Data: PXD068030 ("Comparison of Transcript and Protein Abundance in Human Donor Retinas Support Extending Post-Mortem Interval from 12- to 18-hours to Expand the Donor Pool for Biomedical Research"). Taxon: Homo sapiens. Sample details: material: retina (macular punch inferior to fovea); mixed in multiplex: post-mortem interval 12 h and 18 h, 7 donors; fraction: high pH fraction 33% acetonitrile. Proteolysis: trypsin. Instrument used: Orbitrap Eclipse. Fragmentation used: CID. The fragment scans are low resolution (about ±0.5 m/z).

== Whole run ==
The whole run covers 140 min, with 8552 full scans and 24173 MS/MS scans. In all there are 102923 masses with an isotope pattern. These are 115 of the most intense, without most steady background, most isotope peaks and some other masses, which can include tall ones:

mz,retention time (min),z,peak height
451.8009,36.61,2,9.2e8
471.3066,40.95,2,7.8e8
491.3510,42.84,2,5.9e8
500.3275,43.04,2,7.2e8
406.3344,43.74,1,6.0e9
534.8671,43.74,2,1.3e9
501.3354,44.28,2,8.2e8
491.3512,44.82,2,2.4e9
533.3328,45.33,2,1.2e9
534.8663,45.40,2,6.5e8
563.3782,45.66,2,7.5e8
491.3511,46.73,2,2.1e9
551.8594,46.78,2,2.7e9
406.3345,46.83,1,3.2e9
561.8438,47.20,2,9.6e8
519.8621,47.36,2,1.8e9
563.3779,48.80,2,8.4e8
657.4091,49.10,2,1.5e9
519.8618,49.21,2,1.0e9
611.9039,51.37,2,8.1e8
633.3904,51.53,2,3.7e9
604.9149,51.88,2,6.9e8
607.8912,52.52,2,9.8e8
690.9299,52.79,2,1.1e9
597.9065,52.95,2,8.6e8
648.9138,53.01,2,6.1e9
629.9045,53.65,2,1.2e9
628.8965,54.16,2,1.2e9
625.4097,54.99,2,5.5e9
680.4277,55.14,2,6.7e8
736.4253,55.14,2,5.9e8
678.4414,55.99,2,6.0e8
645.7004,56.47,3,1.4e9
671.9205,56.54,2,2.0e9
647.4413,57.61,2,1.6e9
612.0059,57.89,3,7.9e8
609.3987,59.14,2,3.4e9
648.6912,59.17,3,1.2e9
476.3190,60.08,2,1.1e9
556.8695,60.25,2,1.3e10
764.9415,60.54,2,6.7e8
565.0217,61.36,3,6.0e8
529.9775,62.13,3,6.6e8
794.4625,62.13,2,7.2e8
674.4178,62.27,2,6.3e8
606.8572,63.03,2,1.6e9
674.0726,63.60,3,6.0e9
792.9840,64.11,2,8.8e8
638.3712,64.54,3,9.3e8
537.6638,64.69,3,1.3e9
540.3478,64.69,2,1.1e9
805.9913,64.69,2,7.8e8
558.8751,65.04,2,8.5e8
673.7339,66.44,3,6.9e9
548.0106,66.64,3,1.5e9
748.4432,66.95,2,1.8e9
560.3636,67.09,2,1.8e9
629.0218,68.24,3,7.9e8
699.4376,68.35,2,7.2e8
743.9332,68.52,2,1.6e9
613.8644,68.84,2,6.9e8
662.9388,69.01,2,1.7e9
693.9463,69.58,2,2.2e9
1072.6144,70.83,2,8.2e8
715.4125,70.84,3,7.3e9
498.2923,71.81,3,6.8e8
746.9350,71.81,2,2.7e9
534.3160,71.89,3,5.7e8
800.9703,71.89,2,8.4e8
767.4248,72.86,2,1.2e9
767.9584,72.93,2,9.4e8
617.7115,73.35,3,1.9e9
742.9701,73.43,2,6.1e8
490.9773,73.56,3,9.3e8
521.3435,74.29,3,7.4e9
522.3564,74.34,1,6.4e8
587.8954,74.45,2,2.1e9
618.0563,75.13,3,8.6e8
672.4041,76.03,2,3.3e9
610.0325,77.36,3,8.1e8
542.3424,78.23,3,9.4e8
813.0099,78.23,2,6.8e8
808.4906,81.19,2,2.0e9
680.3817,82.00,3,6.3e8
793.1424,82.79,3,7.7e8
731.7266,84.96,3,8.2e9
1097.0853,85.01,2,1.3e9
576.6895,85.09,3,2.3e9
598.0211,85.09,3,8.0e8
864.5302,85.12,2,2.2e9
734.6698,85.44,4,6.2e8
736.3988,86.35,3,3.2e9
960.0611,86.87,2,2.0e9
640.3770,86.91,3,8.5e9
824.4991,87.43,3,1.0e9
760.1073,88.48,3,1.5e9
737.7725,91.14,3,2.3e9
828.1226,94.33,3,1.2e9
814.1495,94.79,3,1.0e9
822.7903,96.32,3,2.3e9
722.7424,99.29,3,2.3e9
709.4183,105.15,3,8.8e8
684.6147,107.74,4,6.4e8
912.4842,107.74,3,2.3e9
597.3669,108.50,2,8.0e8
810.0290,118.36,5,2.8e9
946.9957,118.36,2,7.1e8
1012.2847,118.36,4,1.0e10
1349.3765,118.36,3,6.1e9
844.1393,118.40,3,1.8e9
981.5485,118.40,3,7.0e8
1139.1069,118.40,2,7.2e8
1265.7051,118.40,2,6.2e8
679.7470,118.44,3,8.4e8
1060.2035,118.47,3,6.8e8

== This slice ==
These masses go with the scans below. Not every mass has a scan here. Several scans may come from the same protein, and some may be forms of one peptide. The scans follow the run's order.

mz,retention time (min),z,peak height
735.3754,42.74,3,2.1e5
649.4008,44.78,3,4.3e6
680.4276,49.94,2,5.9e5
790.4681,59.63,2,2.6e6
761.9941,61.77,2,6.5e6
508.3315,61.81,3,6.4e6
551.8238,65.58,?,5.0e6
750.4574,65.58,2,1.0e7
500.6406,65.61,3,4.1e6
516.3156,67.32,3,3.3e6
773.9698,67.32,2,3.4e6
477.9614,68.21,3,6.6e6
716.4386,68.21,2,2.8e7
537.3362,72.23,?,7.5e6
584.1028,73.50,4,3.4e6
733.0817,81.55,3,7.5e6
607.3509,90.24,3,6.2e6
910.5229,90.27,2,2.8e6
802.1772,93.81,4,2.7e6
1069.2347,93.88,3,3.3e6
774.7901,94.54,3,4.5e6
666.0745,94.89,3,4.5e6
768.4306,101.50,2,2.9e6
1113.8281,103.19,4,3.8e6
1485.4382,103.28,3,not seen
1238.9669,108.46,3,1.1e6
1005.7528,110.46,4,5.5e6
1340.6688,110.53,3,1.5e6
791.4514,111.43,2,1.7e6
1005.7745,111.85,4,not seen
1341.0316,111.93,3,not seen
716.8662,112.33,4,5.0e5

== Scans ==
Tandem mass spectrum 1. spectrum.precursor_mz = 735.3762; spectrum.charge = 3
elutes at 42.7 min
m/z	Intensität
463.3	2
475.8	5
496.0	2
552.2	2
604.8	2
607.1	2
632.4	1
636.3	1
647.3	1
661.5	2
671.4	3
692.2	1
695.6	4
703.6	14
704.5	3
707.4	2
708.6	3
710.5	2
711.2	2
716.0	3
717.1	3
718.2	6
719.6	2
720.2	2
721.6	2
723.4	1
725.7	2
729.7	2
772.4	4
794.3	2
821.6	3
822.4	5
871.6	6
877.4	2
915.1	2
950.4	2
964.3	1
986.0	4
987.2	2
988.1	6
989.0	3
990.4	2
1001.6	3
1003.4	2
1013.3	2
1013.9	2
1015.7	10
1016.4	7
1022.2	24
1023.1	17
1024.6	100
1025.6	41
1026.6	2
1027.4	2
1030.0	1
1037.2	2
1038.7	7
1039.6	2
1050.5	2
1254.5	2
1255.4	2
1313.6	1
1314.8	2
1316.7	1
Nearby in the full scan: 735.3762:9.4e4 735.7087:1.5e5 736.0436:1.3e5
Sequences that fit:
* (+304.21)-GGGGGGFRGFSSGSAVVSGGSR | probable, 90%
Protein: Keratin, type II cytoskeletal 2 epidermal (KRT2, P35908) (or a close relative), a common contaminant
Fragment assignments:
475.8	b8++
772.4	b15++
794.3	b7
871.6	b17++
915.1	b18++
950.4	b8
1015.7	b21++

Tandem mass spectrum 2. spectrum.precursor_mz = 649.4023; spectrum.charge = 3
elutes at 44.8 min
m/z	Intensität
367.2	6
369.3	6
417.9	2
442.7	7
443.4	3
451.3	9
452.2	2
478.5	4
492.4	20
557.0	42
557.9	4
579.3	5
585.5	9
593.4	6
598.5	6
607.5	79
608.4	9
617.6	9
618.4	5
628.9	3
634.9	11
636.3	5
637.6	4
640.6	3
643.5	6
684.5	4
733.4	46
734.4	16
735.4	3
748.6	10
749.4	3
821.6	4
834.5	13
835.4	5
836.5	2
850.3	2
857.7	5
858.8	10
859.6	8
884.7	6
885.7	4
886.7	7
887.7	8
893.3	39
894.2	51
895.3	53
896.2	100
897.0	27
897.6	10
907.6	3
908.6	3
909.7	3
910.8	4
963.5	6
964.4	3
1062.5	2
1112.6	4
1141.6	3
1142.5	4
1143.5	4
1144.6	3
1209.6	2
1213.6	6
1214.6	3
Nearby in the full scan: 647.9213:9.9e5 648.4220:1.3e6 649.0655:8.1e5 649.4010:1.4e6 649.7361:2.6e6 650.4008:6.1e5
Sequences that fit:
* (+304.21)-K(+304.21)FVETPGQK(+304.21) | confident, 99%
Protein: Lupus La protein (SSB, P05455)
Fragment assignments:
367.2	y4++
417.9	y5++
451.3	y1
452.2	y1 iso1
492.4	b3++
557.0	b4++
579.3	y2
607.5	b5++
636.3	y3
684.5	b7++
733.4	y4
734.4	y4 iso1
748.6	b8++
834.5	y5
835.4	y5 iso1
884.7	b2
885.7	b2 iso1
963.5	y6
964.4	y6 iso1
1062.5	y7
1112.6	b4
1209.6	y8
1213.6	b5
1214.6	b5 iso1

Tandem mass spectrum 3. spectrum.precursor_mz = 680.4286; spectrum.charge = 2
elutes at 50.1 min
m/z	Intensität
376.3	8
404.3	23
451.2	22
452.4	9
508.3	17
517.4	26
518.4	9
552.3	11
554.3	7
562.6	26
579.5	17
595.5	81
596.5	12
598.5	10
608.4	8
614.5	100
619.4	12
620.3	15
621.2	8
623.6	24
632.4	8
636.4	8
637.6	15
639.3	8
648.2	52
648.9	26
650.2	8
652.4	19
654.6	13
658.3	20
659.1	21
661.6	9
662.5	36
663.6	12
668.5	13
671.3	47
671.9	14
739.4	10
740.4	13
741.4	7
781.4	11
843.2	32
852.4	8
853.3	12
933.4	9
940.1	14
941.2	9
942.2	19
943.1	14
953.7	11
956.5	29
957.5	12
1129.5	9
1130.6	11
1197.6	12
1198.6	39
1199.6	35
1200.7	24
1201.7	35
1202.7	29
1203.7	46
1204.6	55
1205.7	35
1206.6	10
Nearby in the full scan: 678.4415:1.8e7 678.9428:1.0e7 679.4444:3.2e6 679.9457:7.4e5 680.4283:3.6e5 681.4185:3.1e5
Sequences that fit:
* (+304.21)-VLYTAGK(+304.21) | probable, 90%
Protein: Intraflagellar transport protein 80 homolog (IFT80, Q9P2H3)
Fragment assignments:
376.3	a1
404.3	b1
451.2	y1
452.4	y1 iso1
508.3	y2
517.4	b2
518.4	b2 iso1
652.4	a3
671.3	p-H2O++
781.4	b4
852.4	b5
956.5	y6
957.5	y6 iso1

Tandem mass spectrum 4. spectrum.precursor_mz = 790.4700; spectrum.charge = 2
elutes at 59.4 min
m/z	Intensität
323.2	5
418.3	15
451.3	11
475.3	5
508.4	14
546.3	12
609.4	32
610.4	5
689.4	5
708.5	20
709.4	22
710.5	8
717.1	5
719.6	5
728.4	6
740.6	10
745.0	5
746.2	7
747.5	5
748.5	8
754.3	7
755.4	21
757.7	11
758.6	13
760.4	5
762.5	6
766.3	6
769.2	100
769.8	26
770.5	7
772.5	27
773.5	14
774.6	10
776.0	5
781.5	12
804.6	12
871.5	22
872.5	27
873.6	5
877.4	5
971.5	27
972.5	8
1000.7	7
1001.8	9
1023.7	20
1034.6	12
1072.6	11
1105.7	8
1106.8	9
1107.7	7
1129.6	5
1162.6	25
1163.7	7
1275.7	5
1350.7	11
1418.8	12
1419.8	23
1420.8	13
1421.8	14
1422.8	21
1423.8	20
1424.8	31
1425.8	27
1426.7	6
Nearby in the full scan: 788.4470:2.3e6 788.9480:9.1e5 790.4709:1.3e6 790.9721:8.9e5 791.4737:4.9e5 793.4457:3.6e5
Sequences that fit:
* (+304.21)-LGAYYVTGK(+304.21) | confident, 99%
Protein: Cytochrome c oxidase assembly factor 7 (COA7, Q96BR5)
Fragment assignments:
418.3	b1
451.3	y1
475.3	b2
508.4	y2
546.3	b3
609.4	y3
610.4	y3 iso1
708.5	y4
709.4	b4
710.5	b4 iso1
781.5	p-H2O++
871.5	y5
872.5	b5
873.6	b5 iso1
971.5	b6
972.5	b6 iso1
1034.6	y6
1072.6	b7
1105.7	y7
1129.6	b8
1162.6	y8
1163.7	y8 iso1

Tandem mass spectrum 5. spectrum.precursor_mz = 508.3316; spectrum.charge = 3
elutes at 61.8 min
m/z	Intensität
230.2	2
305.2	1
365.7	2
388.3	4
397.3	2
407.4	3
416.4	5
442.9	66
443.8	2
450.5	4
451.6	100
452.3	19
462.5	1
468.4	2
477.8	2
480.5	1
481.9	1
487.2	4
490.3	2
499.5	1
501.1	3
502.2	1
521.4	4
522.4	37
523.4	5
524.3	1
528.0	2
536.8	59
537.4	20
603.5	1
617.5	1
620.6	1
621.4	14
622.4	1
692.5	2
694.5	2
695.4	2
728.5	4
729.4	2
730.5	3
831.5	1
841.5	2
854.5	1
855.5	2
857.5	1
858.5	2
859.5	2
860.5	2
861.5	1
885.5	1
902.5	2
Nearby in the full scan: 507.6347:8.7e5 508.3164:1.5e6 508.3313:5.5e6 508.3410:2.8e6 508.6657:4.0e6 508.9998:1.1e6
Sequences that fit:
* (+304.21)-GAALITAVAK(+304.21) | confident, 99%
Protein: Hexokinase HKDC1 (HKDC1, Q2TB90)
Fragment assignments:
365.7	b5++
388.3	y5-H2O++
397.3	y5++
407.4	b6-H2O++
416.4	b6++
442.9	b7-H2O++
451.6	y1 or b7++
522.4	y2
523.4	y2 iso1
536.8	b9++
621.4	y3
622.4	y3 iso1
730.5	b5

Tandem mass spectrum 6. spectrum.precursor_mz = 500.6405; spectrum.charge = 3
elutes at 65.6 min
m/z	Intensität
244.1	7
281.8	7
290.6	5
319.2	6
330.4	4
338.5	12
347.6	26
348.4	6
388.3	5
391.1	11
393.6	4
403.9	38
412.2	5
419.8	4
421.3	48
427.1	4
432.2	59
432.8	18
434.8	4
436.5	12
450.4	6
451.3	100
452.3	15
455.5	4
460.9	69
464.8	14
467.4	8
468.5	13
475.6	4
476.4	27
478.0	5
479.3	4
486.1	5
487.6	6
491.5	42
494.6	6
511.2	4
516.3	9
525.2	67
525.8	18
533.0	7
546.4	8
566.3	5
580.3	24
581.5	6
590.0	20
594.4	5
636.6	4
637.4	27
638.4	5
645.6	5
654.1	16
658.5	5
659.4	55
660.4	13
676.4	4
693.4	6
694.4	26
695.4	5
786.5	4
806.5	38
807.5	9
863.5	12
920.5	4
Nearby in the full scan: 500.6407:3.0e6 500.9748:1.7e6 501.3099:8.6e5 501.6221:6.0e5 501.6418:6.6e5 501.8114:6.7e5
Sequences that fit:
* (+304.21)-AGLLFGGEK(+304.21) | confident, 99%
Protein: Hexokinase HKDC1 (HKDC1, Q2TB90)
Fragment assignments:
319.2	y3++
347.6	y4++
403.9	b5++
421.3	y5++
432.2	b6++
451.3	y1
452.3	y1 iso1
460.9	b7++
516.3	b8-H2O++
525.2	b8++
546.4	b3
580.3	y2
581.5	y2 iso1
637.4	y3
638.4	y3 iso1
659.4	b4
660.4	b4 iso1
676.4	y4-H2O
694.4	y4
695.4	y4 iso1
806.5	b5
807.5	b5 iso1
863.5	b6
920.5	b7

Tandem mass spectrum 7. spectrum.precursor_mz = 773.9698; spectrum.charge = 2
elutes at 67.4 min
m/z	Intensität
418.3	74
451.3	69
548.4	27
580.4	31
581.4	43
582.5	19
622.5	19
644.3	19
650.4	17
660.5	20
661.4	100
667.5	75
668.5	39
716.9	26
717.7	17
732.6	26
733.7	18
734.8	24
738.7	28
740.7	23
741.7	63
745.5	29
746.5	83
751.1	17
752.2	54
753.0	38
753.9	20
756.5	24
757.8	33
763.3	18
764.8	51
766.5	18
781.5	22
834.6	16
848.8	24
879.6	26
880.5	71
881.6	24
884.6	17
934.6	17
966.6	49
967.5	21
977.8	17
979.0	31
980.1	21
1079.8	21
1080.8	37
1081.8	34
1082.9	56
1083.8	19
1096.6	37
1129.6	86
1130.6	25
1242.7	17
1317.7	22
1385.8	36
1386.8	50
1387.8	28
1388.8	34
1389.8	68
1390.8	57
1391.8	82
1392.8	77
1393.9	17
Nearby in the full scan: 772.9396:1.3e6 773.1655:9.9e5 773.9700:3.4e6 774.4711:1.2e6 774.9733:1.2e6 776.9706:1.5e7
Sequences that fit:
* (+304.21)-LYSLVSEK(+304.21) | confident, 99%
Protein: Intraflagellar transport protein 81 homolog (IFT81, Q8WYA0)
Fragment assignments:
418.3	b1
451.3	y1
580.4	y2
581.4	b2
582.5	b2 iso1
650.4	b3-H2O or y3-NH3
667.5	y3
764.8	p-H2O++
766.5	y4
781.5	b4
879.6	y5
880.5	b5
881.6	b5 iso1
966.6	y6
1096.6	b7
1129.6	y7
1130.6	y7 iso1

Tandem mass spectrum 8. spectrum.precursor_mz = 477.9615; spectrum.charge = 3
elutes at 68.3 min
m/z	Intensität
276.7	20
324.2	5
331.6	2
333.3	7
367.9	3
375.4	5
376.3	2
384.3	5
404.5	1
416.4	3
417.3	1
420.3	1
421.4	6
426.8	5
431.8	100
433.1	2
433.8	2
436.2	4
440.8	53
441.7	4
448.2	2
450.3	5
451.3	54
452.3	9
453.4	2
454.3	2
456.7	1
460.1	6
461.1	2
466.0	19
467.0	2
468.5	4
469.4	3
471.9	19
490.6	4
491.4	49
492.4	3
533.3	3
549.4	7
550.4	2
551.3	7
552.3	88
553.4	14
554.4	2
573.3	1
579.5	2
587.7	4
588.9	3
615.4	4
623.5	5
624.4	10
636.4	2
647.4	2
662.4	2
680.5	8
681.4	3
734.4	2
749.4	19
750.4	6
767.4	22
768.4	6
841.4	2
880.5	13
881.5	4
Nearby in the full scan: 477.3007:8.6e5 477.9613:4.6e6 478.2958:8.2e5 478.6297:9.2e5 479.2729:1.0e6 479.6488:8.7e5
Sequences that fit:
* (+304.21)-LDFSITK(+304.21) | confident, 98%
Protein: Dolichyl-diphosphooligosaccharide--protein glycosyltransferase subunit 1 (RPN1, P04843)
Fragment assignments:
276.7	y2++
431.8	b5-H2O++
440.8	b5++
450.3	y5++
451.3	y1
452.3	y1 iso1
471.9	p-H2O+++
491.4	b6++
533.3	b2
552.3	y2
553.4	y2 iso1
749.4	b4-H2O
750.4	b4-H2O iso1
767.4	b4
768.4	b4 iso1
880.5	b5
881.5	b5 iso1

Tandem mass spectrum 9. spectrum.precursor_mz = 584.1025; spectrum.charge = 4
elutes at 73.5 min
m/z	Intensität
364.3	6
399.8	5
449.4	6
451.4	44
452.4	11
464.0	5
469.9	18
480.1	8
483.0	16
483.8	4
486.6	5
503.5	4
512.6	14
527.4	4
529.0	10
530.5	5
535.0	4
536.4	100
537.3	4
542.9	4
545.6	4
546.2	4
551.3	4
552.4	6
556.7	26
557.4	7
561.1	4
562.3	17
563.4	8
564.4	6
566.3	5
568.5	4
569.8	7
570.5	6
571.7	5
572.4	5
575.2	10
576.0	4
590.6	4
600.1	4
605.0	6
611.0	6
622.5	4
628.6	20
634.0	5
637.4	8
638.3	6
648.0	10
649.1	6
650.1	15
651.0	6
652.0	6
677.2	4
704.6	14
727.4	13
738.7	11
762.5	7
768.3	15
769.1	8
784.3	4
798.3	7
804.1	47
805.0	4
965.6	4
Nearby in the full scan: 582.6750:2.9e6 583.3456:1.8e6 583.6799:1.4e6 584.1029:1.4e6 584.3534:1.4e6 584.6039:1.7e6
Sequences that fit:
* (+304.21)-K(+304.21)ISLEDIQAFEK(+304.21) | confident, 98%
Protein: DnaJ homolog subfamily C member 9 (DNAJC9, Q8WXX5)
Fragment assignments:
451.4	y1
452.4	y1 iso1
562.3	y2-H2O
648.0	b6++
704.6	b7++
727.4	y3
768.3	b8++
804.1	b9++

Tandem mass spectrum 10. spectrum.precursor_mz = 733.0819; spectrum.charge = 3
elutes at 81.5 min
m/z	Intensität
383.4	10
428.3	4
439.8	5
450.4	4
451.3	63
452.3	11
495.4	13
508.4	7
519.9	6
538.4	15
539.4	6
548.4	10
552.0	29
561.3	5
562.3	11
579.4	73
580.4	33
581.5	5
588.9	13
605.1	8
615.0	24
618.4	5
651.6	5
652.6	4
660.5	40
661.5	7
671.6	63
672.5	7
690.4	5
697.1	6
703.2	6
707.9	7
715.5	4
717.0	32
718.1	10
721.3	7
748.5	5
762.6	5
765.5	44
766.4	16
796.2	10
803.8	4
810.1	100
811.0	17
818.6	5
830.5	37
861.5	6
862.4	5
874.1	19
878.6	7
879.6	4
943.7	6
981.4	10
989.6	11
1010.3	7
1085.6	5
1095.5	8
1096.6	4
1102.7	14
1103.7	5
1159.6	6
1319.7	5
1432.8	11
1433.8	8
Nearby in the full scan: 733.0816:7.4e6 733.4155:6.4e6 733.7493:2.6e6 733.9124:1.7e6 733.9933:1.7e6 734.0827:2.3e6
Sequences that fit:
* (+304.21)-TVLDQQLGC(+57.02)LWQK(+304.21) | confident, 99%
Protein: WD repeat-containing protein 1 (WDR1, O75083)
Fragment assignments:
383.4	y3++
439.8	y4++
451.3	y1
452.3	y1 iso1
495.4	b6++
519.9	y5++
548.4	y6++
552.0	b7++
561.3	y2-H2O
562.3	y2-NH3
579.4	y2
605.1	y7++
618.4	b3
660.5	b9++
707.9	b10-H2O++
715.5	b4-H2O
717.0	b10++
748.5	y3-NH3
765.5	y3
766.4	y3 iso1
810.1	b11++
874.1	b12++
878.6	y4
879.6	y4 iso1
989.6	b6
1085.6	b7-NH3
1095.5	y6
1096.6	y6 iso1
1102.7	b7
1103.7	b7 iso1
1159.6	b8
1319.7	b9
1432.8	b10
1433.8	b10 iso1

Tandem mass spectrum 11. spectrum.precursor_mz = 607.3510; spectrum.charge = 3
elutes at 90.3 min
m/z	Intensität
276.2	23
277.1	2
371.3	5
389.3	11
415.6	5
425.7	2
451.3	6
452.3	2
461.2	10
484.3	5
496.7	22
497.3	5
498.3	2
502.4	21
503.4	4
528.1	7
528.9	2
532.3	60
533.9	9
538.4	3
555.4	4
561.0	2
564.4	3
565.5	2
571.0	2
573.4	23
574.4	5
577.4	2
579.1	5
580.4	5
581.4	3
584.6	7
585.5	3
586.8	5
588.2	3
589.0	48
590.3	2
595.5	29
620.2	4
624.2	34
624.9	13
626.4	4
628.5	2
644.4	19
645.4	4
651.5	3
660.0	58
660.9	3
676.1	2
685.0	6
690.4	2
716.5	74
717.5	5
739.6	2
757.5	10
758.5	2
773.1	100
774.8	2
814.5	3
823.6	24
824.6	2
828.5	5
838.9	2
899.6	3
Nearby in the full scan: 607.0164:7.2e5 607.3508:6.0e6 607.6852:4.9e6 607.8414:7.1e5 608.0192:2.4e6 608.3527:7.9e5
Sequences that fit:
* (+304.21)-SANLC(+57.02)AAALAAILTR | probable, 90%
Protein: Hexokinase HKDC1 (HKDC1, Q2TB90)
Fragment assignments:
276.2	y2
371.3	y3-H2O
389.3	y3
461.2	b6++
484.3	y4-H2O
496.7	b7++
502.4	y4
503.4	y4 iso1
532.3	b8++
555.4	y5-H2O
573.4	y5
574.4	y5 iso1
577.4	b3
589.0	b9++
624.2	b10++
626.4	y6-H2O
644.4	y6
645.4	y6 iso1
660.0	b11++
690.4	b4
716.5	b12++
757.5	y7
758.5	y7 iso1
773.1	b13++
823.6	b14++
828.5	y8
899.6	y9

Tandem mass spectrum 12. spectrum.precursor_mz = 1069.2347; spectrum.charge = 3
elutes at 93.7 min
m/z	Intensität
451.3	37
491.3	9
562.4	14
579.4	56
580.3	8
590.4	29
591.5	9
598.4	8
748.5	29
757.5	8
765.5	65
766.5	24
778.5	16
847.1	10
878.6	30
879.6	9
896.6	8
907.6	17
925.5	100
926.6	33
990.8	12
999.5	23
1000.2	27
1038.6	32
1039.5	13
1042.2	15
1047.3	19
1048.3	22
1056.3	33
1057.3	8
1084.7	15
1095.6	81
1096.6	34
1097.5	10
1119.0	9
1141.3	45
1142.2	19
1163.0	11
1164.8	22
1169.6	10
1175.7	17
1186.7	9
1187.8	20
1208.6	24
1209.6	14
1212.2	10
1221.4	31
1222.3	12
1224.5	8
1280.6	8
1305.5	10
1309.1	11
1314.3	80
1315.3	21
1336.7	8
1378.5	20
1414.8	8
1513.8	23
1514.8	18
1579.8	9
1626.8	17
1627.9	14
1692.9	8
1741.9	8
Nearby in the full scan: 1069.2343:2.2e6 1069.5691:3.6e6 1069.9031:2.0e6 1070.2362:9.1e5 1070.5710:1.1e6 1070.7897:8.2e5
Against scan 10, this peptide measures about 1008.46 Da heavier. The peaks in common include scan 10's y1, y2, y3, y4 and y6. Moved by the same mass, divided by the ion's charge: that scan's b3 to 1626.8 (b13 here), b6++ to 999.5 (b16++ here), b7++ to 1056.3 (b17++ here), b9++ to 1164.8 (b19++ here), b10++ to 1221.4 (b20++ here).
Sequences that fit:
* (+304.21)-SVVSTFPM(+15.99)GSTVLDQQLGC(+57.02)LWQK(+304.21) | confident, 99%
Protein: WD repeat-containing protein 1 (WDR1, O75083)
Fragment assignments:
451.3	y1
491.3	b2
562.4	a3 or y2-NH3
579.4	y2
580.3	y2 iso1
590.4	b3
591.5	b3 iso1
757.5	b12++
765.5	y3
766.5	y3 iso1
778.5	b5
847.1	y11++
878.6	y4
879.6	y4 iso1
896.6	y12++
907.6	b6-H2O
925.5	b6
926.6	b6 iso1
990.8	y14++ or b16-H2O++
999.5	b16++
1038.6	y5
1039.5	y5 iso1
1056.3	b17++
1084.7	b18++
1095.6	y6
1096.6	y6 iso1
1141.3	y17++
1164.8	b19++
1169.6	b8
1208.6	y7
1209.6	y7 iso1
1212.2	b20-H2O++
1221.4	b20++
1309.1	y20++
1314.3	b21++
1336.7	y8
1378.5	b22++
1414.8	b11
1513.8	b12
1514.8	b12 iso1
1579.8	y10
1626.8	b13
1627.9	b13 iso1
1692.9	y11
1741.9	b14

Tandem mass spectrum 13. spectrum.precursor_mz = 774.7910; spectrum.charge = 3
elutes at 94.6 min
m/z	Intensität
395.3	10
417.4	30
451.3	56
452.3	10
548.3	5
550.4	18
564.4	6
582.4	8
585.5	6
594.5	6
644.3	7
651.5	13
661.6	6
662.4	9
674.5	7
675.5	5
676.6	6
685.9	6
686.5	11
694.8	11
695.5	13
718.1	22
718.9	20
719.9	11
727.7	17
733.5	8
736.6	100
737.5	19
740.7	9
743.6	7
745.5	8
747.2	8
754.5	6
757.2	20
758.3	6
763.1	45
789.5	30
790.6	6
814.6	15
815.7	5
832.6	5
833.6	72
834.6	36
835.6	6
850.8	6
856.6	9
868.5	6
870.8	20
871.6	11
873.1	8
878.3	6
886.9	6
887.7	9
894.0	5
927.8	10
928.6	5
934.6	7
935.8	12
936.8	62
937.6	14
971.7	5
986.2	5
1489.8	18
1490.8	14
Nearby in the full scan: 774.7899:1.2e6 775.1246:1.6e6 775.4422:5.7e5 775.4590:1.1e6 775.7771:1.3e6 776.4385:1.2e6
Sequences that fit:
* (+304.21)-LIIVLDSENSTPWVK(+304.21) | confident, 99%
Protein: Transmembrane protein 168 (TMEM168, Q9H0V1)
Fragment assignments:
417.4	y4++
451.3	y1
452.3	y1 iso1
550.4	y2
585.5	b8-H2O++
594.5	b8++
644.3	b3
651.5	b9++
676.6	y9++
685.9	b10-H2O++
694.8	b10++
736.6	y3 or b11-H2O++
743.6	b4
745.5	b11++
833.6	y4
834.6	y4 iso1
856.6	b5
886.9	b13++
927.8	b14-H2O++
934.6	y5
936.8	b14++
971.7	b6
1489.8	b11
1490.8	b11 iso1

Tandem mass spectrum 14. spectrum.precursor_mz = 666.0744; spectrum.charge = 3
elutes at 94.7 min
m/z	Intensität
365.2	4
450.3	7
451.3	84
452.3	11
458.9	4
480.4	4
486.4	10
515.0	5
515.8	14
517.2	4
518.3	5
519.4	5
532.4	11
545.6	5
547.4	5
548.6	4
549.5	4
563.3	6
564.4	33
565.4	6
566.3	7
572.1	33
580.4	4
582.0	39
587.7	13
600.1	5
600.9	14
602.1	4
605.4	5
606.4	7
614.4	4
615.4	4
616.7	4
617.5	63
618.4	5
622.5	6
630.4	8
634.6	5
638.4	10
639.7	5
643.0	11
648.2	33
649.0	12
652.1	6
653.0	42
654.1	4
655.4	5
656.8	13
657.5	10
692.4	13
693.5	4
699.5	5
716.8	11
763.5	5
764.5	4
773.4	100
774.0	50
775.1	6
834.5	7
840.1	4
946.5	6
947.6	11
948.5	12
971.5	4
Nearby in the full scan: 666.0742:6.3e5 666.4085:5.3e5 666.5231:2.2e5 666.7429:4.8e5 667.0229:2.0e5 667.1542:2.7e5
Sequences that fit:
* (+304.21)-ALQGIEFVAAQLK(+304.21) | confident, 99%
Protein: ATP synthase mitochondrial F1 complex assembly factor 2 (ATPAF2, Q8N5M1)
Fragment assignments:
451.3	y1
452.3	y1 iso1
532.4	b7++
564.4	y2
565.4	y2 iso1
582.0	b8++
605.4	y8++
617.5	b3 or b9++
653.0	b10++
657.5	b4-NH3
692.4	y3
693.5	y3 iso1
716.8	b11++
763.5	y4
773.4	b12++
834.5	y5

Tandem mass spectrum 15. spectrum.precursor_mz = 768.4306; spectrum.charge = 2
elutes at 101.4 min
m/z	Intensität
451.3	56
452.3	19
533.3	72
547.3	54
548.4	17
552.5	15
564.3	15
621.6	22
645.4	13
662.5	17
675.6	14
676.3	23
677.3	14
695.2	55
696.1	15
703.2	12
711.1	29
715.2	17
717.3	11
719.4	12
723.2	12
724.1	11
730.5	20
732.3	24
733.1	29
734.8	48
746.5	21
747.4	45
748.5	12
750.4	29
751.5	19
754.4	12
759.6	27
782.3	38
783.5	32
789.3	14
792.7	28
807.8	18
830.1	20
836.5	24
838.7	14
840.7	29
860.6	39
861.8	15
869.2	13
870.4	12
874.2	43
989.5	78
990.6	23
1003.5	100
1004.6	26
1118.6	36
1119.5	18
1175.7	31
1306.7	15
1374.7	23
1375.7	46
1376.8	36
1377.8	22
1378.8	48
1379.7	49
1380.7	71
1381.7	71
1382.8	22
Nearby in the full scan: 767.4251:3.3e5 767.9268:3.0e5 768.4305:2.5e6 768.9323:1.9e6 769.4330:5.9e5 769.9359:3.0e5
Sequences that fit:
* (+304.21)-LDTLIEWWR | confident, 99%
Protein: Transmembrane protein 168 (TMEM168, Q9H0V1)
Fragment assignments:
533.3	b2
547.3	y3
548.4	y3 iso1
676.3	y4
719.4	a4
747.4	b4
748.5	b4 iso1
759.6	p-H2O++
789.3	y5
860.6	b5
989.5	b6
990.6	b6 iso1
1003.5	y7
1004.6	y7 iso1
1118.6	y8
1119.5	y8 iso1
1175.7	b7

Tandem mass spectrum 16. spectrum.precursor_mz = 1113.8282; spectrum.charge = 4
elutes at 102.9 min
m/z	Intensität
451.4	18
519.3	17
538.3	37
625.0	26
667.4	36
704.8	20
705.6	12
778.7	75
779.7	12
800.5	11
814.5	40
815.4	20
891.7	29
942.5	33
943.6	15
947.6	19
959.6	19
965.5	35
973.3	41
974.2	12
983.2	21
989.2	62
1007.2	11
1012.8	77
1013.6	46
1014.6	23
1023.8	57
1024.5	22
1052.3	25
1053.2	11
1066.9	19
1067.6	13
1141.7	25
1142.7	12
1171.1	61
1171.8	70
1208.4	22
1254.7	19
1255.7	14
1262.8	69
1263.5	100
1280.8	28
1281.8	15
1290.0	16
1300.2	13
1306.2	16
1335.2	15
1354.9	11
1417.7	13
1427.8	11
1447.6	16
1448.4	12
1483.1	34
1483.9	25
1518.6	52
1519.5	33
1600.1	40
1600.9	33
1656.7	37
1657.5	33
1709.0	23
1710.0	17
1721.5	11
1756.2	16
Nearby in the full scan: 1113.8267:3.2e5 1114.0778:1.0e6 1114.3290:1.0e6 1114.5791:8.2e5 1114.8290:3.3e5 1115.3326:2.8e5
Sequences that fit:
* (+304.21)-K(+304.21)SPLTIC(+57.02)FPEYTGPNTYEDAAAYIQAQFESK(+304.21) | confident, 99%
Protein: Guanine nucleotide-binding protein G(o) subunit alpha (GNAO1, P09471)
Fragment assignments:
451.4	y1
538.3	y2
625.0	b6++
667.4	y3
778.7	b8++
814.5	y4
815.4	y4 iso1
891.7	b10++
942.5	y5
943.6	y5 iso1
973.3	b11++
1013.6	y6
1014.6	y6 iso1
1023.8	b12++
1052.3	b13++
1141.7	y7
1142.7	y7 iso1
1208.4	b16++
1254.7	y8
1255.7	y8 iso1
1280.8	b17-H2O++
1290.0	b17++
1417.7	y9
1447.6	b20++
1483.1	b21++
1518.6	b22++
1600.1	b23++
1656.7	b24++
1756.2	b26++

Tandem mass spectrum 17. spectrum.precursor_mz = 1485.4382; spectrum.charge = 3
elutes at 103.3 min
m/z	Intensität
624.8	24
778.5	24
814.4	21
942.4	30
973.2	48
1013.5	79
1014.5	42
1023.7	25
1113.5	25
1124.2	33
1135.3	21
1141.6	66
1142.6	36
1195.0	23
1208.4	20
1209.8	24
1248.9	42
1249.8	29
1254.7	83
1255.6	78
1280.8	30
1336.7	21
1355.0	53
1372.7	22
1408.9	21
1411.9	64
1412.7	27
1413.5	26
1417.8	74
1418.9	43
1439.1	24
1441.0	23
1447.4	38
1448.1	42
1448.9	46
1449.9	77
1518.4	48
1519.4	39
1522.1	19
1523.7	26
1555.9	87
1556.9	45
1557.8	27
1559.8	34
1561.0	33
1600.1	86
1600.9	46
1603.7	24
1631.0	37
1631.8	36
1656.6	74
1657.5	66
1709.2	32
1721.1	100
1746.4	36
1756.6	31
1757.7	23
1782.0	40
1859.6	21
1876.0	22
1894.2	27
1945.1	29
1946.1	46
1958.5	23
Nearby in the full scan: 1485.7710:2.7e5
Sequences that fit:
* (+304.21)-K(+304.21)SPLTIC(+57.02)FPEYTGPN(+0.98)TYEDAAAYIQAQFESK(+304.21) selected as M+1 | possible, 40%
* (+304.21)-K(+304.21)SPLTIC(+57.02)FPEYTGPNTYEDAAAYIQAQFESK(+304.21) selected as M+2 | unlikely, 30%
* (+304.21)-K(+304.21)SPLTIC(+57.02)FPEYTGPNTYEDAAAYIQ(+0.98)AQFESK(+304.21) selected as M+1 | unlikely, 15%
A deamidated peptide is hard to tell from a heavier isotope of the unmodified one.
Protein: Guanine nucleotide-binding protein G(o) subunit alpha (GNAO1, P09471)
Fragment assignments (top candidate):
624.8	b6++
778.5	b8++
814.4	y4
942.4	y5
973.2	b11++
1013.5	y6
1014.5	y6 iso1
1023.7	b12++
1141.6	y7
1142.6	y7 iso1
1248.9	b6
1249.8	b6 iso1
1254.7	y8
1255.6	y8 iso1
1336.7	y21++
1355.0	b18++
1408.9	b7
1417.8	y9
1418.9	y9 iso1
1448.1	b20++
1449.9	y23++
1523.7	y24++
1555.9	b8
1556.9	b8 iso1
1559.8	y11
1561.0	y11 iso1
1600.1	b23++
1603.7	y25++
1631.0	y12
1631.8	y12 iso1
1721.1	b25++
1756.6	b26++
1782.0	b10
1894.2	b28++
1945.1	b11
1958.5	b29++

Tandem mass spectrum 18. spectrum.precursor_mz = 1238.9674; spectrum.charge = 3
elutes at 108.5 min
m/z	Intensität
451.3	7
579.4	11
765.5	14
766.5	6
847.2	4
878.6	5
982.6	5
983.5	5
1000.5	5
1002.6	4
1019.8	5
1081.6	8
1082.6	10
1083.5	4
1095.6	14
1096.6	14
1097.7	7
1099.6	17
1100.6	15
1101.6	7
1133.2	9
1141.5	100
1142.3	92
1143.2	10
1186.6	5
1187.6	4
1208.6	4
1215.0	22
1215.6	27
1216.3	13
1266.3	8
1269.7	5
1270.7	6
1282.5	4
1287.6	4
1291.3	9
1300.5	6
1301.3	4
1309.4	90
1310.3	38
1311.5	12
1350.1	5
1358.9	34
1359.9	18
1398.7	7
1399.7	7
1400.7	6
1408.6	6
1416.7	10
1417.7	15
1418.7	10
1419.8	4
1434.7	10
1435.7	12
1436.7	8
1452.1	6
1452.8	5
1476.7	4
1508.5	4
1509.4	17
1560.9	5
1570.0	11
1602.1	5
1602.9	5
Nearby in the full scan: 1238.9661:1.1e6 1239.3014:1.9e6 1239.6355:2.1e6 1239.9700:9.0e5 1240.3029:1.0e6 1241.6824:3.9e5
Against scan 12, this peptide measures about 509.20 Da heavier. Shared peaks include that scan's y1, y2, y3, y4, y6, y7 and y17++. Moved by the same mass: that scan's b2 to 1000.5 (b9 here), b3 to 1099.6 (b10 here), b5 to 1287.6 (b12 here), b6 to 1434.7 (b13 here).
Sequences that fit:
* IWDVSVNSVVSTFPM(+15.99)GSTVLDQQLGC(+57.02)LWQK(+304.21) | probable, 90%
Protein: WD repeat-containing protein 1 (WDR1, O75083)
Fragment assignments:
451.3	y1
579.4	y2
765.5	y3
766.5	y3 iso1
878.6	y4
982.6	b9-H2O
1000.5	b9
1081.6	b10-H2O
1082.6	b10-NH3
1095.6	y6
1099.6	b10
1100.6	b10 iso1
1141.5	y17++
1186.6	b11
1187.6	b11 iso1
1208.6	y7
1215.0	y18++
1269.7	b12-H2O
1270.7	b12-NH3
1287.6	b12
1398.7	y22-H2O++
1416.7	b13-H2O
1417.7	b13-NH3
1418.7	b13-NH3 iso1
1434.7	b13
1508.5	y24++

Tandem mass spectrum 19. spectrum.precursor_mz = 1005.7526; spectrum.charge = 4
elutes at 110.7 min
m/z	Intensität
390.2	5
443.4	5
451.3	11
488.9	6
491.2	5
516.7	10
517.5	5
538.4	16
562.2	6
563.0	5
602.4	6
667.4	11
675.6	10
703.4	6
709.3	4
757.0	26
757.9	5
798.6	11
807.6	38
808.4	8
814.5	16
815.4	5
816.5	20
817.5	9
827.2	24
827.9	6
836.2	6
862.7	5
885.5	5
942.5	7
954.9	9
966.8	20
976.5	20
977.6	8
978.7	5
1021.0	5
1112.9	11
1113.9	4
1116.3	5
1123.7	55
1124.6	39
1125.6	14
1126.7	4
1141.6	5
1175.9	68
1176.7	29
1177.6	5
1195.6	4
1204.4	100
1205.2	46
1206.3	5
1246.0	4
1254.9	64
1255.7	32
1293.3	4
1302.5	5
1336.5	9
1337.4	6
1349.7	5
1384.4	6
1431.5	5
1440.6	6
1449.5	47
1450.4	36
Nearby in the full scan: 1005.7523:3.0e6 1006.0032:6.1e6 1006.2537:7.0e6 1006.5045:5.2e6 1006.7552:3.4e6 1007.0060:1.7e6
Compared with scan 16, this peptide measures about 432.30 Da lighter. The peaks in common include that scan's y1, y2, y3, y4, y5 and y7. Moved by the same mass, divided by the ion's charge: scan 16's b11++ to 757.0 (b10++ here), b12++ to 807.6 (b11++ here).
Sequences that fit:
* (+304.21)-SPLTIC(+57.02)FPEYTGPNTYEDAAAYIQAQFESK(+304.21) | confident, 99%
Protein: Guanine nucleotide-binding protein G(o) subunit alpha (GNAO1, P09471)
Fragment assignments:
451.3	y1
538.4	y2
602.4	b3
667.4	y3
703.4	b4
757.0	b10++
807.6	b11++
814.5	y4
815.4	y4 iso1
816.5	b5
817.5	b5 iso1
942.5	y5
976.5	b6
977.6	b6 iso1
1123.7	b7
1124.6	b7 iso1
1141.6	y7
1175.9	y18++
1204.4	y19++
1254.9	y20++
1336.5	y21++
1349.7	b9
1449.5	y23++

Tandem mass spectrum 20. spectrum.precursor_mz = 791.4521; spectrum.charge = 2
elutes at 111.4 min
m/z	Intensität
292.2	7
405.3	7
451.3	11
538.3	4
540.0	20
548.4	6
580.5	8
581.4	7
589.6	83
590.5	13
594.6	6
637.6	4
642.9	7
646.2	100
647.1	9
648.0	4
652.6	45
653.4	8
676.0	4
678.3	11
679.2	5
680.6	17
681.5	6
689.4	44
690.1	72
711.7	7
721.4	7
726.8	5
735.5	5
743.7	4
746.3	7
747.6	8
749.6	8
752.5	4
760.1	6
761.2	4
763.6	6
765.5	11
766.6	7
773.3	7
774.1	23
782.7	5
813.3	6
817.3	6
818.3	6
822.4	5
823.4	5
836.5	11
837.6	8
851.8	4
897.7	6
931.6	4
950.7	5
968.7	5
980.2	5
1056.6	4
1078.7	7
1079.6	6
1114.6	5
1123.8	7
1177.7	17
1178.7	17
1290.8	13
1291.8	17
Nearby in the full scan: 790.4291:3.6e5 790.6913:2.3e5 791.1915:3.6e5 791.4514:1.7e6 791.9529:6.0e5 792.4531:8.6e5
Sequences that fit:
* (+304.21)-YLALANQVLSW | confident, 99%
Protein: Exportin-4 (XPO4, Q9C0E2)
Fragment assignments:
292.2	y2
405.3	y3
581.4	b2
652.6	b3
653.4	b3 iso1
746.3	y6
747.6	b4-H2O
765.5	b4
766.6	b4 iso1
836.5	b5
950.7	b6
1078.7	b7
1079.6	b7 iso1
1114.6	y10
1177.7	b8
1290.8	b9

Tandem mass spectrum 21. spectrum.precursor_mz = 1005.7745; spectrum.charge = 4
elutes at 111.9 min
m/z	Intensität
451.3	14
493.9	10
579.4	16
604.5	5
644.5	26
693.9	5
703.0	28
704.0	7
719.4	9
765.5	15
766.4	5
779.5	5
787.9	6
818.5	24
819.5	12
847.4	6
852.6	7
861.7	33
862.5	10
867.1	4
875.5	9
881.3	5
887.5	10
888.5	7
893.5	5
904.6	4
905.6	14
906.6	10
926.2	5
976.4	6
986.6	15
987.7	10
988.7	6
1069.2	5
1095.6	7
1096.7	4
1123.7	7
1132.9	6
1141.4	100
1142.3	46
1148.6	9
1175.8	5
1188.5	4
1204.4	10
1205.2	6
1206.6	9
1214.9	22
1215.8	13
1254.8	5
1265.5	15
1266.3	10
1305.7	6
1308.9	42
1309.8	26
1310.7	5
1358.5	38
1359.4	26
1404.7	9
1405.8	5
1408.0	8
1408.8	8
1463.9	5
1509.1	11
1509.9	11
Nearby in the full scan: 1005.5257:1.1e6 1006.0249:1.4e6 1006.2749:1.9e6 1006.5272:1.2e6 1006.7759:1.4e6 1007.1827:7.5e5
Relative to scan 18, this peptide measures about 305.19 Da heavier. Shared peaks include scan 18's y1, y2, y3, y6, y17++ and y18++. Moved by the same mass: that scan's b9 to 1305.7, b10 to 1404.7.
Sequences that fit:
* (+304.21)-IWDVSVN(+0.98)SVVSTFPM(+15.99)GSTVLDQQLGC(+57.02)LWQK(+304.21) | probable, 90%
Protein: WD repeat-containing protein 1 (WDR1, O75083)
Fragment assignments:
451.3	y1
579.4	y2
604.5	b2
703.0	b10++
719.4	b3
765.5	y3
766.4	y3 iso1
818.5	b4
819.5	b4 iso1
887.5	b5-H2O
888.5	b5-H2O iso1
905.6	b5
906.6	b5 iso1
986.6	b6-H2O
987.7	b6-H2O iso1
1095.6	y6
1096.7	y6 iso1
1141.4	y17++
1206.6	b8
1214.9	y18++
1265.5	y19++
1305.7	b9
1308.9	y20++
1358.5	y21++
1404.7	b10
1405.8	b10 iso1
1408.0	y22++
1509.1	y24++

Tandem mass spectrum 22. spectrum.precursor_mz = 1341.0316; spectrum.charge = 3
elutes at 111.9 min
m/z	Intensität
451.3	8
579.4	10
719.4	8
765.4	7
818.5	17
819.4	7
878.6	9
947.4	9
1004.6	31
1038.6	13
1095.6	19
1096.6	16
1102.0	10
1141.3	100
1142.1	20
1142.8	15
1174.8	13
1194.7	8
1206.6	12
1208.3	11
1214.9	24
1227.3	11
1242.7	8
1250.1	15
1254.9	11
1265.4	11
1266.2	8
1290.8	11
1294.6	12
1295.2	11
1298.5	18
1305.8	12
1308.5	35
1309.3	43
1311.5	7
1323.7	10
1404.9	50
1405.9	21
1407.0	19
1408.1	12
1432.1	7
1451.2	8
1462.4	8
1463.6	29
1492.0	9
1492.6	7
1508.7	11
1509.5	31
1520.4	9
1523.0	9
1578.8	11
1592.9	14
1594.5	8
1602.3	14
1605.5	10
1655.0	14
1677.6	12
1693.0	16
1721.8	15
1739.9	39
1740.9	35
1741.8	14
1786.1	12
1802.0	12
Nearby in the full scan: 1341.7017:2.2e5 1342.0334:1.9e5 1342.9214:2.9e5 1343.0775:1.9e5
Sequences that fit:
* (+304.21)-IWDVSVN(+0.98)SVVSTFPM(+15.99)GSTVLDQQLGC(+57.02)LWQK(+304.21) selected as M+1 | probable, 90%
Protein: WD repeat-containing protein 1 (WDR1, O75083)
Fragment assignments:
451.3	y1
579.4	y2
719.4	b3
765.4	y3
818.5	b4
819.4	b4 iso1
878.6	y4
1004.6	b6
1038.6	y5
1095.6	y6
1096.6	y6 iso1
1141.3	y17++
1206.6	b8
1214.9	y18++
1265.4	y19++
1305.8	b9
1308.5	y20++
1404.9	b10
1405.9	b10 iso1
1451.2	y23++
1463.6	b24++
1492.0	b25++ or b11
1508.7	y24++
1592.9	b12
1693.0	y11
1739.9	b13
1740.9	b13 iso1
1802.0	y29++

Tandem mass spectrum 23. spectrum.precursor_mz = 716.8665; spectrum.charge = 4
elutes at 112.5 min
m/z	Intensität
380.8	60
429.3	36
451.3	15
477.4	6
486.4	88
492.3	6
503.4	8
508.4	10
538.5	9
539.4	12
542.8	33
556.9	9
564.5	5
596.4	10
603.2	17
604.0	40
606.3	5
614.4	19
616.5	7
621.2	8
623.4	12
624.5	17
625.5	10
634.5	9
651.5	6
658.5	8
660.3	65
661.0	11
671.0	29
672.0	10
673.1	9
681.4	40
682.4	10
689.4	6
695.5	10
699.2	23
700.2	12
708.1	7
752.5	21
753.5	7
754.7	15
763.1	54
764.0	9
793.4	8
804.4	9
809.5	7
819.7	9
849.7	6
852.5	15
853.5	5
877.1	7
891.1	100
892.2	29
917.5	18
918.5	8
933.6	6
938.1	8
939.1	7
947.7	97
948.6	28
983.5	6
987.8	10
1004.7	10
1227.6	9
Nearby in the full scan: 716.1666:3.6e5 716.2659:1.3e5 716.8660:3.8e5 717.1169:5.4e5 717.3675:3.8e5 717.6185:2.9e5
Sequences that fit:
* (+304.21)-VFSDVMEDLYNYINPHN(+0.98)GK(+304.21) | confident, 98%
Protein: Ribonucleoside-diphosphate reductase large subunit (RRM1, P23921)
Fragment assignments:
380.8	y4++
429.3	y5++
451.3	y1
486.4	y6++
508.4	y2
542.8	y7++
606.3	y3-NH3
623.4	y3
624.5	y8++
671.0	b9++
681.4	y9++
752.5	b10++
763.1	y10++
809.5	b11++
819.7	y11++
852.5	b5
853.5	b5 iso1
877.1	y12++
891.1	b12++
947.7	b13++
983.5	b6
1004.7	b14++
1227.6	b8

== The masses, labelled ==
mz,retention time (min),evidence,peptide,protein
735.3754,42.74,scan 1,(+304.21)-GGGGGGFRGFSSGSAVVSGGSR,"KRT2 (or a close relative), a contaminant"
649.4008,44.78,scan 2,(+304.21)-K(+304.21)FVETPGQK(+304.21),SSB
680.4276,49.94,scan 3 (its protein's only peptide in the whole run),(+304.21)-VLYTAGK(+304.21),IFT80 (rests on one peptide)
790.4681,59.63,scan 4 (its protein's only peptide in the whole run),(+304.21)-LGAYYVTGK(+304.21),COA7 (rests on one peptide)
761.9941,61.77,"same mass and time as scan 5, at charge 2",(+304.21)-GAALITAVAK(+304.21),HKDC1
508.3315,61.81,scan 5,(+304.21)-GAALITAVAK(+304.21),HKDC1
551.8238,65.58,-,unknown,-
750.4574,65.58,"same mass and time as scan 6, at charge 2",(+304.21)-AGLLFGGEK(+304.21),HKDC1
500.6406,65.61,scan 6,(+304.21)-AGLLFGGEK(+304.21),HKDC1
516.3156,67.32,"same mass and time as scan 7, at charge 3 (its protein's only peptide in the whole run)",(+304.21)-LYSLVSEK(+304.21),IFT81 (rests on one peptide)
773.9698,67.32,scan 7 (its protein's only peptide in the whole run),(+304.21)-LYSLVSEK(+304.21),IFT81 (rests on one peptide)
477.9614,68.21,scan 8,(+304.21)-LDFSITK(+304.21),RPN1
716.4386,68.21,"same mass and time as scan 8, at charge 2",(+304.21)-LDFSITK(+304.21),RPN1
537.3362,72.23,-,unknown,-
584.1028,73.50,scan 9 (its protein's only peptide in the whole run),(+304.21)-K(+304.21)ISLEDIQAFEK(+304.21),DNAJC9 (rests on one peptide)
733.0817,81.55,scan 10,(+304.21)-TVLDQQLGC(+57.02)LWQK(+304.21),WDR1
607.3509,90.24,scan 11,(+304.21)-SANLC(+57.02)AAALAAILTR,HKDC1
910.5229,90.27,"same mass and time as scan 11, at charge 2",(+304.21)-SANLC(+57.02)AAALAAILTR,HKDC1
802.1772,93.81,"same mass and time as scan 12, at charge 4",(+304.21)-SVVSTFPM(+15.99)GSTVLDQQLGC(+57.02)LWQK(+304.21),WDR1
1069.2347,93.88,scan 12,(+304.21)-SVVSTFPM(+15.99)GSTVLDQQLGC(+57.02)LWQK(+304.21),WDR1
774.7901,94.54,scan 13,(+304.21)-LIIVLDSENSTPWVK(+304.21),TMEM168
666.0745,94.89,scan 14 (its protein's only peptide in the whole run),(+304.21)-ALQGIEFVAAQLK(+304.21),ATPAF2 (rests on one peptide)
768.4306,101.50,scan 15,(+304.21)-LDTLIEWWR,TMEM168
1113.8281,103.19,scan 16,(+304.21)-K(+304.21)SPLTIC(+57.02)FPEYTGPNTYEDAAAYIQAQFESK(+304.21),GNAO1
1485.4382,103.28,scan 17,(+304.21)-K(+304.21)SPLTIC(+57.02)FPEYTGPN(+0.98)TYEDAAAYIQAQFESK(+304.21) selected as M+1 (uncertain),GNAO1
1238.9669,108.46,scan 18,IWDVSVNSVVSTFPM(+15.99)GSTVLDQQLGC(+57.02)LWQK(+304.21),WDR1
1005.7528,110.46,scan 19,(+304.21)-SPLTIC(+57.02)FPEYTGPNTYEDAAAYIQAQFESK(+304.21),GNAO1
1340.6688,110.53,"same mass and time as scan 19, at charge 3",(+304.21)-SPLTIC(+57.02)FPEYTGPNTYEDAAAYIQAQFESK(+304.21),GNAO1
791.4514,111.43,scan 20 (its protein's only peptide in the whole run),(+304.21)-YLALANQVLSW,XPO4 (rests on one peptide)
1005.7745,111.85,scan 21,(+304.21)-IWDVSVN(+0.98)SVVSTFPM(+15.99)GSTVLDQQLGC(+57.02)LWQK(+304.21),WDR1
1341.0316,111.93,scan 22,(+304.21)-IWDVSVN(+0.98)SVVSTFPM(+15.99)GSTVLDQQLGC(+57.02)LWQK(+304.21) selected as M+1,WDR1
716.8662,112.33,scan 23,(+304.21)-VFSDVMEDLYNYINPHN(+0.98)GK(+304.21),RRM1

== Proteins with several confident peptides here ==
- Scans 5, 6 and 11: 3 peptides of Hexokinase HKDC1 (HKDC1, Q2TB90). These scans cover residues 316-324, 382-396 and 899-908 of its 917 residues.
- Scans 10, 12, 18, 21 and 22: 3 peptides of WD repeat-containing protein 1 (WDR1, O75083). These scans cover residues 260-289 of its 606 residues.
- Scans 13 and 15: 2 peptides of Transmembrane protein 168 (TMEM168, Q9H0V1). These scans cover residues 522-530 and 540-554 of its 697 residues.
- Scans 16, 17 and 19: 2 peptides of Guanine nucleotide-binding protein G(o) subunit alpha (GNAO1, P09471). These scans cover residues 281-311 of its 354 residues.